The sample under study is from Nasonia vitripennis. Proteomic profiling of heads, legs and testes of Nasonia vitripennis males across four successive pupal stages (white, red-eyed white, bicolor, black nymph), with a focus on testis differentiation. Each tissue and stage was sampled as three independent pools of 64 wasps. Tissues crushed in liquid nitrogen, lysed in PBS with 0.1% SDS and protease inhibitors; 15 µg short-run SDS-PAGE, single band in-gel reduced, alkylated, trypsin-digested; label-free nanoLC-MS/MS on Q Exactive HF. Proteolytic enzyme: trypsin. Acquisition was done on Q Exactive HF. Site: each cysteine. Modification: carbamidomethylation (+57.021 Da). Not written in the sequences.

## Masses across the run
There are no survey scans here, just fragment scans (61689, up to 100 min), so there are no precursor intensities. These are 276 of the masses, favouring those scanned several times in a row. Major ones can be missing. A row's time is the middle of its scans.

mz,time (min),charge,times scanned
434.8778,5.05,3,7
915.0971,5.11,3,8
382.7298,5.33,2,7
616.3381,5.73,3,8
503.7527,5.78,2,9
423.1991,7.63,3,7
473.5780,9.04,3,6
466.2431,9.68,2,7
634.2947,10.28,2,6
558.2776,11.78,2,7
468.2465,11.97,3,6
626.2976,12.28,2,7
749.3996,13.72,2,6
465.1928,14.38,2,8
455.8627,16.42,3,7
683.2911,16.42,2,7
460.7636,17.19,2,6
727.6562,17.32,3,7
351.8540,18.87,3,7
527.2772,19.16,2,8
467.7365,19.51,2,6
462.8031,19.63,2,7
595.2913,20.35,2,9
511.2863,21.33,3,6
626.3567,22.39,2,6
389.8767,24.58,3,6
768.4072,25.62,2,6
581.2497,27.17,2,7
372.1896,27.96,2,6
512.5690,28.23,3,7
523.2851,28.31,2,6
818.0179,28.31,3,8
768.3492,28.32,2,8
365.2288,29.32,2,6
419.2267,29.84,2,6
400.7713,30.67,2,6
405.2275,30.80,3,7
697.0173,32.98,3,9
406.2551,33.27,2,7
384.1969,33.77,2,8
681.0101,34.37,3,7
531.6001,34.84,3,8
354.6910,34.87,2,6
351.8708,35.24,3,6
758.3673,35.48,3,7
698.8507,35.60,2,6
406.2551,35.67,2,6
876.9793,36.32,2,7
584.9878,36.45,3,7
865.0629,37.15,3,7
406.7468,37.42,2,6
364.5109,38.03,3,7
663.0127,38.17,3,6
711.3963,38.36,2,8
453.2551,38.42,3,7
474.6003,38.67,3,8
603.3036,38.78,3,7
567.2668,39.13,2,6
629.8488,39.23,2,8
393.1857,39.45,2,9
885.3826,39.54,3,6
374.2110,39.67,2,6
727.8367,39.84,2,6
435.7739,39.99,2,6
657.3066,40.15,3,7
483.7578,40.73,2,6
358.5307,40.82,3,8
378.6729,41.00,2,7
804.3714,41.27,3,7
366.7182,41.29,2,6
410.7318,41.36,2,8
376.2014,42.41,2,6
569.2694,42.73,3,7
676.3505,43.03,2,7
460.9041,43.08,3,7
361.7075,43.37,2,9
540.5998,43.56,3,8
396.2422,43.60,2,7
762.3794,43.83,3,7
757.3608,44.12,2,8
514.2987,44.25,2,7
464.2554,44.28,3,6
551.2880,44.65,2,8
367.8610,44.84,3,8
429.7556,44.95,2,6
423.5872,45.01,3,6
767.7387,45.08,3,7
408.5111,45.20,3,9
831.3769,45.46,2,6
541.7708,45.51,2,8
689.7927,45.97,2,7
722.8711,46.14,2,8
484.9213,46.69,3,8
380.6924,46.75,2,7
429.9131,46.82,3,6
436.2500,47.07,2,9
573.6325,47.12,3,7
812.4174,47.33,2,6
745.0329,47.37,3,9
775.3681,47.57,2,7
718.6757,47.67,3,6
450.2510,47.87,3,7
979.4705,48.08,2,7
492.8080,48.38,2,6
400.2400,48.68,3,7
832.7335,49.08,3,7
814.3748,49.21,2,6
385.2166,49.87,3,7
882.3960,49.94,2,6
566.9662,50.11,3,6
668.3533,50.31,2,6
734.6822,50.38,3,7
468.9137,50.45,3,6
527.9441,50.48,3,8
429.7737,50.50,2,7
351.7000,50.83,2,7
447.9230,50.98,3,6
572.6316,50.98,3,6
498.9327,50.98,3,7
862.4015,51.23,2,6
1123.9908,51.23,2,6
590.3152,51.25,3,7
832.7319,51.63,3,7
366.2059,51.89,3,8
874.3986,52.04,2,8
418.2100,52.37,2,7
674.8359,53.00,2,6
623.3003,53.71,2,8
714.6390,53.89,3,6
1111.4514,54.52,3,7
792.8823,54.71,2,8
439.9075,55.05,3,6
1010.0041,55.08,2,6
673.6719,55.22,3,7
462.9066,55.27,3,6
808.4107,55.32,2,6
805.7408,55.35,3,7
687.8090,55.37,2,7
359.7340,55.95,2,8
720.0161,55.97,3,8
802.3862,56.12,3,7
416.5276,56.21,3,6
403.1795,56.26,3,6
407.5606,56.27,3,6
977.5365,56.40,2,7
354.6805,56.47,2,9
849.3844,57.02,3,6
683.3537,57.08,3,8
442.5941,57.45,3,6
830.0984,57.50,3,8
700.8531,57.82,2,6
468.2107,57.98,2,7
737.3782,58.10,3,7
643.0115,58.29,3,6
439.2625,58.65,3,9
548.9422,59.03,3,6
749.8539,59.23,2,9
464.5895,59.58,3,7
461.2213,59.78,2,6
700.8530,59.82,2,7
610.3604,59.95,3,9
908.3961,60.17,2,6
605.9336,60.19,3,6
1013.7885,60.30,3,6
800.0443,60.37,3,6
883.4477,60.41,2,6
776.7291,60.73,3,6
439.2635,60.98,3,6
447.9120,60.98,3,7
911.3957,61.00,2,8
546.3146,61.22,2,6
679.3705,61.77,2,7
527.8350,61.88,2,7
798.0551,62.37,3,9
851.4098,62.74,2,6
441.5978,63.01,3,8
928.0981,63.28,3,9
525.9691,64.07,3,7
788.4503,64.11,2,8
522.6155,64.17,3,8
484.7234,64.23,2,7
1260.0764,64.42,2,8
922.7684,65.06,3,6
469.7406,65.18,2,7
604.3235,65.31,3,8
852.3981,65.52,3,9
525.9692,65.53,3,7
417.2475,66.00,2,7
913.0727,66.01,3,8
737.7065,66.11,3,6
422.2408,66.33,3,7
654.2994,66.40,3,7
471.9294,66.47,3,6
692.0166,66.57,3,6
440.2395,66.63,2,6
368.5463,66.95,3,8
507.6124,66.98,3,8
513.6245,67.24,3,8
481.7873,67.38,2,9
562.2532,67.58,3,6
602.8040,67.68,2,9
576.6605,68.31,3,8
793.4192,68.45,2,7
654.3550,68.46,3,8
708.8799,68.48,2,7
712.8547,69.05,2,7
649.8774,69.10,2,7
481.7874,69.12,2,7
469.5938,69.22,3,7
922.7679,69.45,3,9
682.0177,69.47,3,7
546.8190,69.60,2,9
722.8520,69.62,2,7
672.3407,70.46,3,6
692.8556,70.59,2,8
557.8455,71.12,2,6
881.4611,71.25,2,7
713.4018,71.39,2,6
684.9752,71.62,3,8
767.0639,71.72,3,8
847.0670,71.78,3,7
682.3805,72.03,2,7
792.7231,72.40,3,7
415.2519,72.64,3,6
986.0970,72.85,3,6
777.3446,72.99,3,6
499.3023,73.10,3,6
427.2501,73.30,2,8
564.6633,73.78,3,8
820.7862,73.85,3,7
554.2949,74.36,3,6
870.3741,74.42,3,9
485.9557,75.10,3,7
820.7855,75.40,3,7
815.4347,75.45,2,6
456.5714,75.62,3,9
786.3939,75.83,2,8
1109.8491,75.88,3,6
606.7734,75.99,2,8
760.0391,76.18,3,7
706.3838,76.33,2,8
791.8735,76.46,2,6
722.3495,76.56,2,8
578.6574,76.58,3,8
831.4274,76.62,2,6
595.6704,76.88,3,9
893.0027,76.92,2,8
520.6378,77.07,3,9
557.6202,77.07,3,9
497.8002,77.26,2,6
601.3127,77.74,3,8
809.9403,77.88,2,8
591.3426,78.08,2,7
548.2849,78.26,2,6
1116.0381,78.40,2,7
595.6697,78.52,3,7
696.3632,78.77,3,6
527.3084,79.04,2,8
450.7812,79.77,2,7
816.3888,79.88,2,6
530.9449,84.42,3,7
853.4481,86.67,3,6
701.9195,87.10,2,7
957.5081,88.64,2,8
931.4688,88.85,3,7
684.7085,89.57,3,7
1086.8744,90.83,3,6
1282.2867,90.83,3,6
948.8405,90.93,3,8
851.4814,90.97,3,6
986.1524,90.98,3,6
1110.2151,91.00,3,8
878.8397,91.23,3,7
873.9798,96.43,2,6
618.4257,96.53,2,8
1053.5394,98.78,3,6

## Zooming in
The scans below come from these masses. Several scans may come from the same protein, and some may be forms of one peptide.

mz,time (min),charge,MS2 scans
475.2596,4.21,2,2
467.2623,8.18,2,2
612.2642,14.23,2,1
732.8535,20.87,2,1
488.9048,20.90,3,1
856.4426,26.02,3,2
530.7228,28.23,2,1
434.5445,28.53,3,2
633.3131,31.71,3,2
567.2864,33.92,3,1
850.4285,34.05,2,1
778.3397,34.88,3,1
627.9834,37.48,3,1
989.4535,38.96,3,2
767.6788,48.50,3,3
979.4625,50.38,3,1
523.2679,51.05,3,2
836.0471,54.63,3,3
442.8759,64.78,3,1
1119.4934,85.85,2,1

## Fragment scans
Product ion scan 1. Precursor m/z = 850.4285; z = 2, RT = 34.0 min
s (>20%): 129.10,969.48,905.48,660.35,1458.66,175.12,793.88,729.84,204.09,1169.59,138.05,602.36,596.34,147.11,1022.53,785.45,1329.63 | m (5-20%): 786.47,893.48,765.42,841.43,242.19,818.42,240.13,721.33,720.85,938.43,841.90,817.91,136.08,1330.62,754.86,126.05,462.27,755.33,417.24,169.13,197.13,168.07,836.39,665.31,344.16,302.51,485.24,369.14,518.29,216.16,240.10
Possible peptides:
1. LKECFEQYGKIER, 99%
Source protein: RRM domain-containing protein (A0A7M7QTA2)
Fragment ions:
immonium Y 136.08
y1 175.12
b2 242.19
y3 417.24
int(YGKI) 462.27
y5 602.36
y10^2 665.31
y11^2 729.84
b12-17^2 754.86
y6 765.42
y12^2 793.88
precursor-18^2 841.43
y7 893.48
y8 1022.53
y9 1169.59
y10 1329.63
y11 1458.66

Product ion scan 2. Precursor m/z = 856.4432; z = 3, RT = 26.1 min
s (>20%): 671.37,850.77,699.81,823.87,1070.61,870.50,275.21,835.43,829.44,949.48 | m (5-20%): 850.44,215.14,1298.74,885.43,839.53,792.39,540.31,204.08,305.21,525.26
Possible peptides:
1. ELNGKEM[Oxidation]GGSHIEVSLAKPPSDKK, 90%
Source protein: RRM domain-containing protein (A0A7M7QTA2)
Fragment ions:
a2 215.14
y2 275.21
b5-17 525.26
y6 671.37
b13^2 699.81
precursor-18^3 850.44
precursor-17^3 850.77
y8 870.50
y10 1070.61
y12 1298.74

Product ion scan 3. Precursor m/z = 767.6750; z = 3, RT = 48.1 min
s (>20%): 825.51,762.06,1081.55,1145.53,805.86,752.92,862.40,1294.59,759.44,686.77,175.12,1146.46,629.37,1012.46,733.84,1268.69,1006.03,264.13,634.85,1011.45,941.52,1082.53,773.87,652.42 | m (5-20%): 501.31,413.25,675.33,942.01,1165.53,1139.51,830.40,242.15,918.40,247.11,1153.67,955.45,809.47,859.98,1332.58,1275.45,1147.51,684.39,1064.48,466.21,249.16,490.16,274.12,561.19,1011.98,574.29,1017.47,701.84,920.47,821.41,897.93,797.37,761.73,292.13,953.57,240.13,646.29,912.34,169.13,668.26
Possible peptides:
1. GGYDNALGSPSHPGMM[Oxidation]GGPMPVR, 35%
2. GGYDNALGSPSHPGM[Oxidation]MGGPMPVR, 35%
3. GGYDNALGSPSHPGMMGGPM[Oxidation]PVR, 15%
The fragments leave the site open.
Source protein: RRM domain-containing protein (A0A7M7QTA2)
Fragment ions (best match):
y1 175.12
b5-17 490.16
b6-17 561.19
y14-64^2 701.84
y14^2 733.84
y16-64^2 773.87
y16^2 805.86
y17-64^2 830.40
y17^2 862.40
y18^2 897.93
y20^2 1012.46
y11 1145.53

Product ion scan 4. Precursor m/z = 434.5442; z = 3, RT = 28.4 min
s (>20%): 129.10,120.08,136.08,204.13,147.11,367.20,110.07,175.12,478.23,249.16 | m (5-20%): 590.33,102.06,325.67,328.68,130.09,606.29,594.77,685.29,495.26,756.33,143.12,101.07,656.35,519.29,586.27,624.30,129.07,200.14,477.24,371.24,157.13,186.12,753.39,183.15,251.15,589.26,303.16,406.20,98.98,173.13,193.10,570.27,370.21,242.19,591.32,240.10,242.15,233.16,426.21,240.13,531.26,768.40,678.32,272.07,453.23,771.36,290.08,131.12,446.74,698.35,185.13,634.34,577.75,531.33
Relative to scan 1, the neutral mass is about 398.23 Da lighter. Recurring here: scan 1's b2. Shifted by that mass: that scan's y5 to 204.13 (y2 here), y6 to 367.20 (y3 here), y7 to 495.26 (y4 here), y8 to 624.30 (y5 here), y9 to 771.36 (y6 here).
Possible peptides:
1. LKECFEQYGK, 99%
Source protein: RRM domain-containing protein (A0A7M7QTA2)
Fragment ions:
immonium Q 101.07
immonium E 102.06
immonium F 120.08
y1-18 129.10
y1-17 130.09
immonium Y 136.08
y1 147.11
y2-18 186.12
y2 204.13
b2 242.19
int(EC-18) 272.07
int(EC) 290.08
y3 367.20
y4-18 477.24
y4-17 478.23
y4 495.26
b4 531.26
y9^2 594.77
y5-18 606.29
y5 624.30
b5 678.32
y6 771.36

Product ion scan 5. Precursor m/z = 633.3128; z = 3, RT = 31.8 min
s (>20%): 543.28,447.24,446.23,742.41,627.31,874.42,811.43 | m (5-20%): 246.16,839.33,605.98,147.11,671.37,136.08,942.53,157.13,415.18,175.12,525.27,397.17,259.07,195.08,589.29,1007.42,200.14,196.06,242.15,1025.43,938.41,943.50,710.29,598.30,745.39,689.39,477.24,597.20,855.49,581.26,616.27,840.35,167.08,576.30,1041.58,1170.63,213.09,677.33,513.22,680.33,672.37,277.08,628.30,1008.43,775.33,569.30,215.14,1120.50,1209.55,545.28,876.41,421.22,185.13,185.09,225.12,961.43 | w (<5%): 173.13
Possible peptides:
1. EM[Oxidation]GGSHIEVSLAKPPSDK, 99%
Source protein: RRM domain-containing protein (A0A7M7QTA2)
Fragment ions:
y1 147.11
int(LA-28) 157.13
int(PS-18) 167.08
int(PS) 185.09
int(LA) 185.13
int(AK) 200.14
b2-64 213.09
b2-18 259.07
b2 277.08
int(PPSD) 397.17
y4 446.23
b10-18^2 513.22
y5-18 525.27
y5 543.28
b6-18 597.20
precursor-18^3 627.31
y6 671.37
b7-18 710.29
y7 742.41
y16^2 811.43
b8-18 839.33
y8 855.49
b17^2 876.41
b9-18 938.41
y9 942.53
b10-18 1025.43
y10 1041.58
y11 1170.63
b12-18 1209.55

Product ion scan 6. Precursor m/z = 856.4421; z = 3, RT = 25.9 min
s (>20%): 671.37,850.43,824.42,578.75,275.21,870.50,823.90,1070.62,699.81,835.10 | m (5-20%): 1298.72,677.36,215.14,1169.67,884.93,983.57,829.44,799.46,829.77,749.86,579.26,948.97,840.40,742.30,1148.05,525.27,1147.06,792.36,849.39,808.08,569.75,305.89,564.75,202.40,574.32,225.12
Same precursor as scan 2 and at about the same time. Shared peaks include scan 2's b13^2, y2, y6, y8, y10 and y12.
Possible peptides:
1. ELNGKEM[Oxidation]GGSHIEVSLAKPPSDKK, 90%
Source protein: RRM domain-containing protein (A0A7M7QTA2)
Fragment ions:
a2 215.14
b2-18 225.12
y2 275.21
b5-17 525.27
b11-18^2 569.75
y5 574.32
b11^2 578.75
y6 671.37
b13^2 699.81
y7 799.46
precursor-64^3 835.10
b16-18^2 840.40
b16^2 849.39
precursor-18^3 850.43
y8 870.50
b17^2 884.93
b18^2 948.97
y9 983.57
y10 1070.62
b22^2 1147.06
y11 1169.67
y12 1298.72

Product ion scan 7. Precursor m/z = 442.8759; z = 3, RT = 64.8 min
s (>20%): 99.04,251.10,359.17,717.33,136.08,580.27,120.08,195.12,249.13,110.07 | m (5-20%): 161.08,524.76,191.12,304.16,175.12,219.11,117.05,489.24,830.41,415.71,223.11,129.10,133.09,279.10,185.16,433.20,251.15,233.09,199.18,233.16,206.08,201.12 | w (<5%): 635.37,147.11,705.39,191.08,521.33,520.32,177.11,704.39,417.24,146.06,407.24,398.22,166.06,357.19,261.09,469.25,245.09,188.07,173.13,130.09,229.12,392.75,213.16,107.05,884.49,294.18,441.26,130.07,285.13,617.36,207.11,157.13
Possible peptides:
1. DYAFIHFEER, 99%
Source protein: RRM domain-containing protein (A0A7M7QTA2)
Fragment ions:
immonium H 110.07
immonium F 120.08
immonium Y 136.08
y1 175.12
int(AF-28) 191.12
int(AF) 219.11
a2 251.10
b2-18 261.09
b2 279.10
int(HF) 285.13
y2 304.16
y5^2 359.17
int(FIH) 398.22
y6^2 415.71
y3 433.20
int(AFIH) 469.25
y7^2 489.24
y8^2 524.76
y4 580.27
y5 717.33
y6 830.41
Likely interfering peptide: HGIVIVSSILER (3+), giving b4 407.24, y3 417.24, b5 520.32, y5 617.36, y6 704.39

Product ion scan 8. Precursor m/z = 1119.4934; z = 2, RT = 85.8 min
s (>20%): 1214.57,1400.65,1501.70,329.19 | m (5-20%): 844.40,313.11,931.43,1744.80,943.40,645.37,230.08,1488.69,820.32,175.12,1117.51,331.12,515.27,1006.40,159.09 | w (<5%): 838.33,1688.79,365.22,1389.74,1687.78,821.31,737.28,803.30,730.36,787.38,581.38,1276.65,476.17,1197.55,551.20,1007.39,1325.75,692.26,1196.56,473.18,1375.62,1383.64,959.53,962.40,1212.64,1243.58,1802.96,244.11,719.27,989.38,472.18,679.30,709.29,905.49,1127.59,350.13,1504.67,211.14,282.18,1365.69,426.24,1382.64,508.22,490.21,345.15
Possible peptides:
1. NDTYGWTWPWSGGGGTWPGR, 99%
Source protein: RRM domain-containing protein (A0A7M7QTA2)
Fragment ions:
immonium W 159.09
y1 175.12
b2 230.08
b3-18 313.11
y3 329.19
b3 331.12
int(GWT) 345.15
b4-18 476.17
int(TYGW) 508.22
y4 515.27
b5 551.20
a6 709.29
b6-18 719.27
y7 730.36
b6 737.28
y8 787.38
b7-18 820.32
b7-17 821.31
b7 838.33
y9 844.40
y10 931.43
b8-18 1006.40
b8-17 1007.39
y11 1117.51
y12-18 1196.56
y12 1214.57
y13-18 1382.64
y13-18 13C 1383.64
y13 1400.65
y14 1501.70
y15 1687.78
y15 13C 1688.79
y16 1744.80

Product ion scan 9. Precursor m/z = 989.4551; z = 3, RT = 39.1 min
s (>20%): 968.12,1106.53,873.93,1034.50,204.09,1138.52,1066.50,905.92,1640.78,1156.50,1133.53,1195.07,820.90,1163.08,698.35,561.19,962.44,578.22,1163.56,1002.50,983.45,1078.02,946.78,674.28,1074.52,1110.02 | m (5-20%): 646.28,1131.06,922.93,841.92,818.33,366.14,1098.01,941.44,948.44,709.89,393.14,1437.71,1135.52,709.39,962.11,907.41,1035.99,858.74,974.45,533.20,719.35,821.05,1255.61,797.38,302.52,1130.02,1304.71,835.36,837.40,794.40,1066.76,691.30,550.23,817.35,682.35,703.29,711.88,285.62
Possible peptides:
1. GGYDNALGSPSHPGM[Oxidation]M[Oxidation]GGPMPVRGPGQGPR, 20%
2. GGYDNALGSPSHPGMM[Oxidation]GGPM[Oxidation]PVRGPGQGPR, 20%
3. GGYDNALGSPSHPGM[Oxidation]MGGPM[Oxidation]PVRGPGQGPR, 20%
4. something unlisted, 40%
The fragments leave the site open.
Source protein: RRM domain-containing protein (A0A7M7QTA2), if the peptide is right
Fragment ions (best match):
b4 393.14
a6 550.23
b6-17 561.19
b6 578.22
b7-17 674.28
b7 691.30
b9-18 817.35
b9-17 818.33
b9 835.36
y18-64^2 873.93
y18^2 905.92
precursor-64^3 968.12
y19^2 974.45
precursor-18^3 983.45
y21-64^2 1034.50
y21^2 1066.50
y22-64^2 1078.02
y23-64^2 1106.53
y22^2 1110.02
y23-17^2 1130.02
y23^2 1138.52
b12 1156.50
y24^2 1195.07

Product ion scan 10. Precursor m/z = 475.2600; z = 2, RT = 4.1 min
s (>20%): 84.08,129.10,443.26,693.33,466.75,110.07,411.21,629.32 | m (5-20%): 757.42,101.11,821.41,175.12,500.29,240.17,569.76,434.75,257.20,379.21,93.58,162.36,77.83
Possible peptides:
1. KKEEM[Oxidation]LR, 98%
Source protein: RRM domain-containing protein (A0A7M7QTA2)
Fragment ions:
immonium K-17 84.08
a1 101.11
y1 175.12
b2-17 240.17
b2 257.20
y6-64^2 379.21
y6^2 411.21
precursor-64^2 443.26
precursor-17^2 466.75
y4-64 500.29
y5-64 629.32
y5 693.33
y6-64 757.42

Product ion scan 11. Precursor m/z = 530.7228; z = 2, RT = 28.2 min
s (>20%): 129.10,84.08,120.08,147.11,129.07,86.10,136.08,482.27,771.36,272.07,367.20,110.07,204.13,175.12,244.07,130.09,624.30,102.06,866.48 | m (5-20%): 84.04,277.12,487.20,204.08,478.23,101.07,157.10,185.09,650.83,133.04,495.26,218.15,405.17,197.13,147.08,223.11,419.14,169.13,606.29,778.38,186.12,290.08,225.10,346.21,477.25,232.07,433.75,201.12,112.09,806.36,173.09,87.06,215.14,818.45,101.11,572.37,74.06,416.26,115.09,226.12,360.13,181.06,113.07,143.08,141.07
Relative to scan 4, this peptide measures about 241.18 Da lighter. The peaks in common include that scan's y1, y2, y3, y4, y5 and y6. Shifted by that mass: scan 4's b4 to 290.08 (b2 here).
Possible peptides:
1. ECFEQYGK, 99%
Source protein: RRM domain-containing protein (A0A7M7QTA2)
Fragment ions:
immonium E-18 84.04
immonium K-17 84.08
immonium Q 101.07
immonium K 101.11
a1 102.06
immonium F 120.08
y1-18 129.10
y1-17 130.09
immonium C(cam) 133.04
immonium Y 136.08
y1 147.11
y2-18 186.12
y2 204.13
b2-18 272.07
b2 290.08
y3 367.20
int(FEQ) 405.17
b3-18 419.14
y4-18 477.25
y4-17 478.23
y4 495.26
y5-18 606.29
y5 624.30
y6 771.36

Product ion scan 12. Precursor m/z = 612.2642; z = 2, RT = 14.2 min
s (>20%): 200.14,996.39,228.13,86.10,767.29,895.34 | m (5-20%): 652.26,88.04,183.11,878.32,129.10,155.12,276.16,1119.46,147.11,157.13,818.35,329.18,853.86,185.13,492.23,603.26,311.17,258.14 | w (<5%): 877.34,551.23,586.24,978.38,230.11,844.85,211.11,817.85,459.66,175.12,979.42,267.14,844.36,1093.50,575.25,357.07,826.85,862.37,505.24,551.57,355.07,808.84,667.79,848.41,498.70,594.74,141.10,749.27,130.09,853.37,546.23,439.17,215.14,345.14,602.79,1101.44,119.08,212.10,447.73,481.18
Possible peptides:
1. NLTQDCSEEK, 99%
Source protein: RRM domain-containing protein (A0A7M7QTA2)
Fragment ions:
immonium L/I 86.10
immonium D 88.04
y1-18 129.10
y1-17 130.09
y1 147.11
a2 200.14
b2-17 211.11
int(TQ-18) 212.10
int(LT) 215.14
b2 228.13
int(TQ) 230.11
y2-18 258.14
y2 276.16
b3-18 311.17
b3 329.18
int(TQD) 345.14
y7-18^2 439.17
y4 492.23
y8^2 498.70
y9-18^2 546.23
precursor-18^2 603.26
y5 652.26
y6 767.29
y7-18 877.34
y7-17 878.32
y7 895.34
y8-18 978.38
y8 996.39

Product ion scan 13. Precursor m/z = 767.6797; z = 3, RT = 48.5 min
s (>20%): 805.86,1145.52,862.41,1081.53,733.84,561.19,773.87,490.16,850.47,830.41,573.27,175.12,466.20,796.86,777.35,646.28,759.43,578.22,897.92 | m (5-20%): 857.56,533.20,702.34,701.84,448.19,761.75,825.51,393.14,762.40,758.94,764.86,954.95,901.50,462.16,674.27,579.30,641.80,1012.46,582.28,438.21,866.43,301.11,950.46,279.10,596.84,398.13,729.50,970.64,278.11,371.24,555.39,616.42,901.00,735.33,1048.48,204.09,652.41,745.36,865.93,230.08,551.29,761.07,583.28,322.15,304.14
Possible peptides:
1. GGYDNALGSPSHPGMM[Oxidation]GGPMPVR, 45%
2. GGYDNALGSPSHPGM[Oxidation]MGGPMPVR, 30%
3. GGYDNALGSPSHPGMMGGPM[Oxidation]PVR, 20%
The fragments leave the site open.
Source protein: RRM domain-containing protein (A0A7M7QTA2)
Fragment ions (best match):
y1 175.12
int(DN) 230.08
b3 278.11
int(YD) 279.10
int(DNA) 301.11
int(PSH-18) 304.14
int(PSH) 322.15
y3 371.24
b4 393.14
b5-17 490.16
b6-17 561.19
y11^2 573.27
b6 578.22
y12^2 641.80
b7-17 674.27
y14-64^2 701.84
y14-64^2 13C 702.34
y14^2 733.84
y15-64^2 745.36
y16-64^2 773.87
y15^2 777.35
y16-18^2 796.86
y16^2 805.86
y17-64^2 830.41
y17^2 862.41
y18-64^2 865.93
y18-64^2 13C 866.43
y18^2 897.92
y19^2 954.95
y20^2 1012.46
y10 1048.48
y11-64 1081.53
y11 1145.52

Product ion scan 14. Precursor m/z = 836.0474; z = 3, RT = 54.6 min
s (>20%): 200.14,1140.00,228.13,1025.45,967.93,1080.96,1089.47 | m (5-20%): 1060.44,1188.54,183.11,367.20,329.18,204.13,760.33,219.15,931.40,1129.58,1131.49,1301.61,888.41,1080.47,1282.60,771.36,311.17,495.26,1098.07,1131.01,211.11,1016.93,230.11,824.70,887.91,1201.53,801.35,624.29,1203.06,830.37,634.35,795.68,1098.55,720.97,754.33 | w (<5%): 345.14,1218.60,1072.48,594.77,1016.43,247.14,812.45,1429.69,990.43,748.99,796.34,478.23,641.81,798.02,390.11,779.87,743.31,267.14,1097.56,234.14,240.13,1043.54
Relative to scan 4, this peptide measures about 1204.51 Da heavier. Shared peaks include scan 4's y2, y3, y4, y5, y6 and y9^2.
Possible peptides:
1. NLTQDCSEEKLKECFEQYGK, 99%
Source protein: RRM domain-containing protein (A0A7M7QTA2)
Fragment ions:
a2 200.14
y2 204.13
b2-17 211.11
b2 228.13
int(TQ) 230.11
b3-18 311.17
b3 329.18
int(TQD) 345.14
y3 367.20
y4-17 478.23
y4 495.26
y9^2 594.77
y5 624.29
y6-17 754.33
y18^3 760.33
y6 771.36
y12^2 779.87
precursor-17^3 830.37
y14^2 887.91
y14^2 13C 888.41
y7 931.40
y15^2 967.93
y16-18^2 1016.43
y16-17^2 1016.93
y16^2 1025.45
y8 1060.44
y17-18^2 1080.47
y17-17^2 1080.96
y17^2 1089.47
y18-18^2 1131.01
y18-17^2 1131.49
y18^2 1140.00
y9 1188.54
y10 1301.61
b12-17 1429.69

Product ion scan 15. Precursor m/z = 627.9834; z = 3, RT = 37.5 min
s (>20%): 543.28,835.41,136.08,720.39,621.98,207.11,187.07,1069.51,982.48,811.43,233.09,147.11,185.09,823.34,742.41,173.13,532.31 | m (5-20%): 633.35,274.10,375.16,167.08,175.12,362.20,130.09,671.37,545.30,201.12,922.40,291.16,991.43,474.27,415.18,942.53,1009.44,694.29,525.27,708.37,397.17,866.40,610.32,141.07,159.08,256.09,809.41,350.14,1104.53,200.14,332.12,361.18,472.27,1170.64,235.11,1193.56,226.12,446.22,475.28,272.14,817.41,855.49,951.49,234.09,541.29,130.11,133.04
Relative to scan 5, the neutral mass is about 15.99 Da lighter. Shared peaks include scan 5's y4, y5, y6, y7, y8, y9, y11 and y16^2.
Possible peptides:
1. EMGGSHIEVSLAKPPSDK, 99%
Source protein: RRM domain-containing protein (A0A7M7QTA2)
Fragment ions:
y1-17 130.09
y1 147.11
a2 233.09
y5^2 272.14
int(PPSD) 397.17
y4 446.22
y5-18 525.27
y16^3 541.29
y5 543.28
precursor-18^3 621.98
y12-18^2 633.35
y6 671.37
b7-18 694.29
y7 742.41
y16^2 811.43
b8-18 823.34
y8 855.49
b9-18 922.40
y9 942.53
b10-18 1009.44
y11 1170.64
b12-18 1193.56

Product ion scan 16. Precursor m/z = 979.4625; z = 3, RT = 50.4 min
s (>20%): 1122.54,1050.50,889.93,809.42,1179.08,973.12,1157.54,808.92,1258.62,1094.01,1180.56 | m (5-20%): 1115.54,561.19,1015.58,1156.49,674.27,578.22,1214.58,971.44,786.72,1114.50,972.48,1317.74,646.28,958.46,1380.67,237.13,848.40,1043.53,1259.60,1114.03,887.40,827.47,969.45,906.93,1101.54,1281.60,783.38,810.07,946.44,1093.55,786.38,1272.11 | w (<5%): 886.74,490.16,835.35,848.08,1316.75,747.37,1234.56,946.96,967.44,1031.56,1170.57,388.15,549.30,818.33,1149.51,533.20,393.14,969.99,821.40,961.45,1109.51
Possible peptides:
1. GGYDNALGSPSHPGMMGGPMPVRGPGQGPR isolated at M+2, 90%
Source protein: RRM domain-containing protein (A0A7M7QTA2)
Fragment ions:
b4 393.14
b5-17 490.16
b6-17 561.19
b6 578.22
b7-17 674.27
y15^2 747.37
b9-17 818.33
b9 835.35
y18^2 889.93
y19^2 958.46
precursor-17^3 973.12
y21^2 1050.50
y22^2 1094.01
y23-17^2 1114.03
y23^2 1122.54
b12 1156.49
y24-17^2 1170.57
y24^2 1179.08
y25^2 1214.58

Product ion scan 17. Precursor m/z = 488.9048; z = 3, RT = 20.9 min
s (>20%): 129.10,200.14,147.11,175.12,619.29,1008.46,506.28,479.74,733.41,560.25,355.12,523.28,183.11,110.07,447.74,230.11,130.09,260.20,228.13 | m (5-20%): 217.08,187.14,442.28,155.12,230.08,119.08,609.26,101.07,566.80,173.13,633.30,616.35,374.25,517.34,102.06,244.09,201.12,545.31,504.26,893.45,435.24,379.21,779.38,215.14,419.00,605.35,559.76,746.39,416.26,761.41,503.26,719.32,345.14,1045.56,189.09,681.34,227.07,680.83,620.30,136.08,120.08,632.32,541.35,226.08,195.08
Relative to scan 12, the neutral mass is about 241.18 Da heavier. Recurring here: scan 12's b2 and y1. Moved by the same mass, divided by the ion's charge: that scan's y2 to 517.34 (y4 here), y4 to 733.41 (y6 here), y5 to 893.45 (y7 here), y6 to 1008.46 (y8 here), y8^2 to 619.29 (y10^2 here).
Possible peptides:
1. NLTQDCSEEKLK, 99%
Source protein: RRM domain-containing protein (A0A7M7QTA2)
Fragment ions:
immonium Q 101.07
immonium E 102.06
y1-18 129.10
y1-17 130.09
y1 147.11
a2 200.14
b2 228.13
y2 260.20
int(TQD) 345.14
y4 517.34
y9-18^2 559.76
y9-17^2 560.25
y10^2 619.29
y6 733.41
y7 893.45
y8 1008.46

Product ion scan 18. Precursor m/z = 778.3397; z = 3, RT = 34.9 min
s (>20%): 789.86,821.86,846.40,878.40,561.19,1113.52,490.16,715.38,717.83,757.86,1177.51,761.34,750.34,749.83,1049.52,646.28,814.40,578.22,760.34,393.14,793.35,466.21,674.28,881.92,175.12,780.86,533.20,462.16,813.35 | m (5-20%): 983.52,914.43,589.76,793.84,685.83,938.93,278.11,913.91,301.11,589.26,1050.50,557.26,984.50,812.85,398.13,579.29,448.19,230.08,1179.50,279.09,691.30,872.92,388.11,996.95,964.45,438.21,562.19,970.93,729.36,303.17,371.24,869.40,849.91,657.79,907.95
Possible peptides:
1. GGYDNALGSPSHPGMM[Dioxidation]GGPM[Oxidation]PVR, 40%
2. GGYDNALGSPSHPGM[Dioxidation]MGGPM[Oxidation]PVR, 35%
3. GGYDNALGSPSHPGM[Dioxidation]M[Oxidation]GGPMPVR, 15%
The fragments leave the site open.
Source protein: RRM domain-containing protein (A0A7M7QTA2)
Fragment ions (best match):
y1 175.12
b3 278.11
int(DNA) 301.11
y3 371.24
b4 393.14
b5-17 490.16
b6-17 561.19
b6 578.22
y11^2 589.26
y11^2 13C 589.76
y12^2 657.79
b7-17 674.28
b7 691.30
y14-64^2 717.83
y7 729.36
y14^2 749.83
y14^2 13C 750.34
y15-64^2 761.34
y16-64^2 789.86
y15^2 793.35
y16-18^2 812.85
y16-17^2 813.35
y16^2 821.86
y17-64^2 846.40
y17-18^2 869.40
y17^2 878.40
y18-64^2 881.92
y18^2 913.91
y19^2 970.93
y11-64 1113.52
y11 1177.51

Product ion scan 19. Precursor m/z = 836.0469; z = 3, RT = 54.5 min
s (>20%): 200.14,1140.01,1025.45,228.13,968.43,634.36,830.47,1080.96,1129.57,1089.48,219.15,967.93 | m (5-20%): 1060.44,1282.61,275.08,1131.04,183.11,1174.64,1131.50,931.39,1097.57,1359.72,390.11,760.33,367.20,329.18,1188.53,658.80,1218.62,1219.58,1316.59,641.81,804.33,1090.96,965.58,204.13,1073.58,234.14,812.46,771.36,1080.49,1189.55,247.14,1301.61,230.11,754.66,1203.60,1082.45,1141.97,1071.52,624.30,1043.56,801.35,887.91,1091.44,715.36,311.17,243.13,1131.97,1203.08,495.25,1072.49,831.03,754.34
The same precursor as scan 14 and at about the same time. The peaks in common include that scan's y9, y10, y14^2, y15^2, y16^2, y17^2, y18^2 and y18^3.
Possible peptides:
1. NLTQDCSEEKLKECFEQYGK, 99%
Source protein: RRM domain-containing protein (A0A7M7QTA2)
Fragment ions:
a2 200.14
y2 204.13
b2 228.13
int(TQ) 230.11
b3-18 311.17
b3 329.18
y3 367.20
y4 495.25
y5 624.30
y11^2 715.36
y6-17 754.34
y18^3 760.33
y6 771.36
y14^2 887.91
y7 931.39
y15^2 967.93
y15^2 13C 968.43
y16^2 1025.45
y8 1060.44
y17-17^2 1080.96
y17^2 1089.48
y18-17^2 1131.50
y18^2 1140.01
y9 1188.53
y10 1301.61

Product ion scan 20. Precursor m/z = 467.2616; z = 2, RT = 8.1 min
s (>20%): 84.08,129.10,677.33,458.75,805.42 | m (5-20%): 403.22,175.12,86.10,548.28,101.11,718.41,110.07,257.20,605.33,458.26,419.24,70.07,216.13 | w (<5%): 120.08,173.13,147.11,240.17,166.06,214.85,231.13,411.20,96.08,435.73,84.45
Against scan 10, this peptide measures about 16.00 Da lighter. The peaks in common include scan 10's b2 and y1. Moved by the same mass, divided by the ion's charge: scan 10's y5 to 677.33, y6^2 to 403.22.
Possible peptides:
1. KKEEMLR, 98%
Source protein: RRM domain-containing protein (A0A7M7QTA2)
Fragment ions:
immonium K-17 84.08
immonium L/I 86.10
a1 101.11
y1 175.12
b2-17 240.17
b2 257.20
y6^2 403.22
y3 419.24
precursor-18^2 458.26
precursor-17^2 458.75
y4 548.28
y5 677.33
y6 805.42

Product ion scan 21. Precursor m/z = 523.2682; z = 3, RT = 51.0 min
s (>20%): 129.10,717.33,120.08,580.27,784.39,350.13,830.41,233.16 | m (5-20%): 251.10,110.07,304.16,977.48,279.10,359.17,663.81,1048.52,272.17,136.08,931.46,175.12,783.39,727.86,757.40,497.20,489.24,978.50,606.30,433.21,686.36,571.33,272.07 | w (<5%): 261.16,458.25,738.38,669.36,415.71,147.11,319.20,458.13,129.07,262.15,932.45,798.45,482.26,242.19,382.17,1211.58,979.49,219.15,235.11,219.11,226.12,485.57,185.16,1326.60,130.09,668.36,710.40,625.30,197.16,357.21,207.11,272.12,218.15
Compared with scan 7, this peptide measures about 241.18 Da heavier. Recurring here: scan 7's y2, y3, y4, y5, y5^2, y6, y6^2 and y7^2.
Possible peptides:
1. IKDYAFIHFEER, 99%
Source protein: RRM domain-containing protein (A0A7M7QTA2)
Fragment ions:
immonium H 110.07
immonium F 120.08
immonium Y 136.08
y1 175.12
int(YA-28) 207.11
int(AF) 219.11
int(YA) 235.11
b2 242.19
int(DY-28) 251.10
int(DY) 279.10
y2 304.16
int(DYA) 350.13
b3 357.21
y5^2 359.17
int(YAF) 382.17
y6^2 415.71
y3 433.21
y11^3 485.57
y7^2 489.24
int(DYAF) 497.20
y4 580.27
y9^2 606.30
y10^2 663.81
y5 717.33
y11^2 727.86
b6 738.38
y6 830.41
y7 977.48
y8 1048.52
y9 1211.58
y10 1326.60
Likely interfering peptide: LFDSVYTAK (2+), giving y1 147.11, y2 218.15, b2 261.16, y3 319.20, y4 482.26, y6 668.36, y7 783.39

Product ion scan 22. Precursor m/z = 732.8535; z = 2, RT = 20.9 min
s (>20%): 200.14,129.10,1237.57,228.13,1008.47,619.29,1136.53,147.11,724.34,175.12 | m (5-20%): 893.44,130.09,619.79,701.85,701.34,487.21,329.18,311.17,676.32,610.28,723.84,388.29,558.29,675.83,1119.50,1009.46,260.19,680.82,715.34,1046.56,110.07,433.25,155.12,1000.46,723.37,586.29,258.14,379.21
The same neutral mass as scan 17, at another charge and at about the same time. Recurring here: that scan's b2, y1, y2, y7, y8 and y10^2.
Possible peptides:
1. NLTQDCSEEKLK, 99%
Source protein: RRM domain-containing protein (A0A7M7QTA2)
Fragment ions:
y1-18 129.10
y1-17 130.09
y1 147.11
a2 200.14
b2 228.13
int(EK) 258.14
y2 260.19
b3-18 311.17
b3 329.18
y3 388.29
y10-18^2 610.28
y10^2 619.29
y11^2 675.83
precursor-18^2 723.84
precursor-17^2 724.34
y7 893.44
y8 1008.47
y9-17 1119.50
y9 1136.53
y10 1237.57

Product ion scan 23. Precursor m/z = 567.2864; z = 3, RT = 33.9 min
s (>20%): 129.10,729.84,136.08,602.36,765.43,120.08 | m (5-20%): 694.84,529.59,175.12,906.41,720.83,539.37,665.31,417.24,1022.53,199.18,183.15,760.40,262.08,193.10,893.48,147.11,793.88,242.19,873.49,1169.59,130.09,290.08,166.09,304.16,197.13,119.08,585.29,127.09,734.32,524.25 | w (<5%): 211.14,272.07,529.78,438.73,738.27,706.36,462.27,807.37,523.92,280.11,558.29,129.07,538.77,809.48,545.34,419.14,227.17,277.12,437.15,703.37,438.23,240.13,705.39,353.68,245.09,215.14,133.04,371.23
Same neutral mass as scan 1, at another charge and at about the same time. Shared peaks include scan 1's y5, y6, y7, y8, y9, y10^2, y11^2 and y12^2.
Possible peptides:
1. LKECFEQYGKIER, 99%
Source protein: RRM domain-containing protein (A0A7M7QTA2)
Fragment ions:
immonium F 120.08
immonium C(cam) 133.04
immonium Y 136.08
y1 175.12
b2 242.19
int(EC-28) 262.08
int(EC-18) 272.07
int(FE) 277.12
int(EC) 290.08
y2 304.16
b3 371.23
y3 417.24
int(ECF-18) 419.14
int(ECF) 437.15
y7-18^2 438.23
y7-17^2 438.73
int(YGKI) 462.27
y12^3 529.59
y4 545.34
y9^2 585.29
y5 602.36
y10^2 665.31
y11-18^2 720.83
y11^2 729.84
y6 765.43
y12^2 793.88
b6 807.37
y7 893.48
y8 1022.53
y9 1169.59

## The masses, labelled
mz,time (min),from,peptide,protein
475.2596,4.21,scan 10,KKEEM[Oxidation]LR,RRM domain-containing protein (A0A7M7QTA2)
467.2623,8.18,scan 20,KKEEMLR,RRM domain-containing protein (A0A7M7QTA2)
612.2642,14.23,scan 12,NLTQDCSEEK,RRM domain-containing protein (A0A7M7QTA2)
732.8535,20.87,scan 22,NLTQDCSEEKLK,RRM domain-containing protein (A0A7M7QTA2)
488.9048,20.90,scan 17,NLTQDCSEEKLK,RRM domain-containing protein (A0A7M7QTA2)
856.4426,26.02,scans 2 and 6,ELNGKEM[Oxidation]GGSHIEVSLAKPPSDKK,RRM domain-containing protein (A0A7M7QTA2)
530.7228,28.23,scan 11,ECFEQYGK,RRM domain-containing protein (A0A7M7QTA2)
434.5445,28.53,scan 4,LKECFEQYGK,RRM domain-containing protein (A0A7M7QTA2)
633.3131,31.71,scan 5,EM[Oxidation]GGSHIEVSLAKPPSDK,RRM domain-containing protein (A0A7M7QTA2)
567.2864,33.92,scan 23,LKECFEQYGKIER,RRM domain-containing protein (A0A7M7QTA2)
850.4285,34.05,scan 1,LKECFEQYGKIER,RRM domain-containing protein (A0A7M7QTA2)
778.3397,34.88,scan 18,GGYDNALGSPSHPGMM[Dioxidation]GGPM[Oxidation]PVR (site uncertain),RRM domain-containing protein (A0A7M7QTA2)
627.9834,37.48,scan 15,EMGGSHIEVSLAKPPSDK,RRM domain-containing protein (A0A7M7QTA2)
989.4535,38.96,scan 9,GGYDNALGSPSHPGM[Oxidation]M[Oxidation]GGPMPVRGPGQGPR (only a guess),"RRM domain-containing protein (A0A7M7QTA2), if the peptide is right"
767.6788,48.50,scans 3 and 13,GGYDNALGSPSHPGMM[Oxidation]GGPMPVR (site uncertain),RRM domain-containing protein (A0A7M7QTA2)
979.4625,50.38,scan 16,GGYDNALGSPSHPGMMGGPMPVRGPGQGPR isolated at M+2,RRM domain-containing protein (A0A7M7QTA2)
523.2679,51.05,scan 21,IKDYAFIHFEER,RRM domain-containing protein (A0A7M7QTA2)
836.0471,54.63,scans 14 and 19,NLTQDCSEEKLKECFEQYGK,RRM domain-containing protein (A0A7M7QTA2)
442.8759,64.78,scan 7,DYAFIHFEER,RRM domain-containing protein (A0A7M7QTA2)
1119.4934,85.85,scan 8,NDTYGWTWPWSGGGGTWPGR,RRM domain-containing protein (A0A7M7QTA2)

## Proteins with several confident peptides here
- Scans 1, 2, 3, 4, 5, 6, 7, 8, 10, 11, 12, 13, 14, 15, 16, 17, 18, 19, 20, 21, 22 and 23: 14 peptides of RRM domain-containing protein (A0A7M7QTA2). These scans cover residues 420-442, 446-457, 466-496, 513-542 and 555-574 of its 652 residues. Scan 9 may belong here too.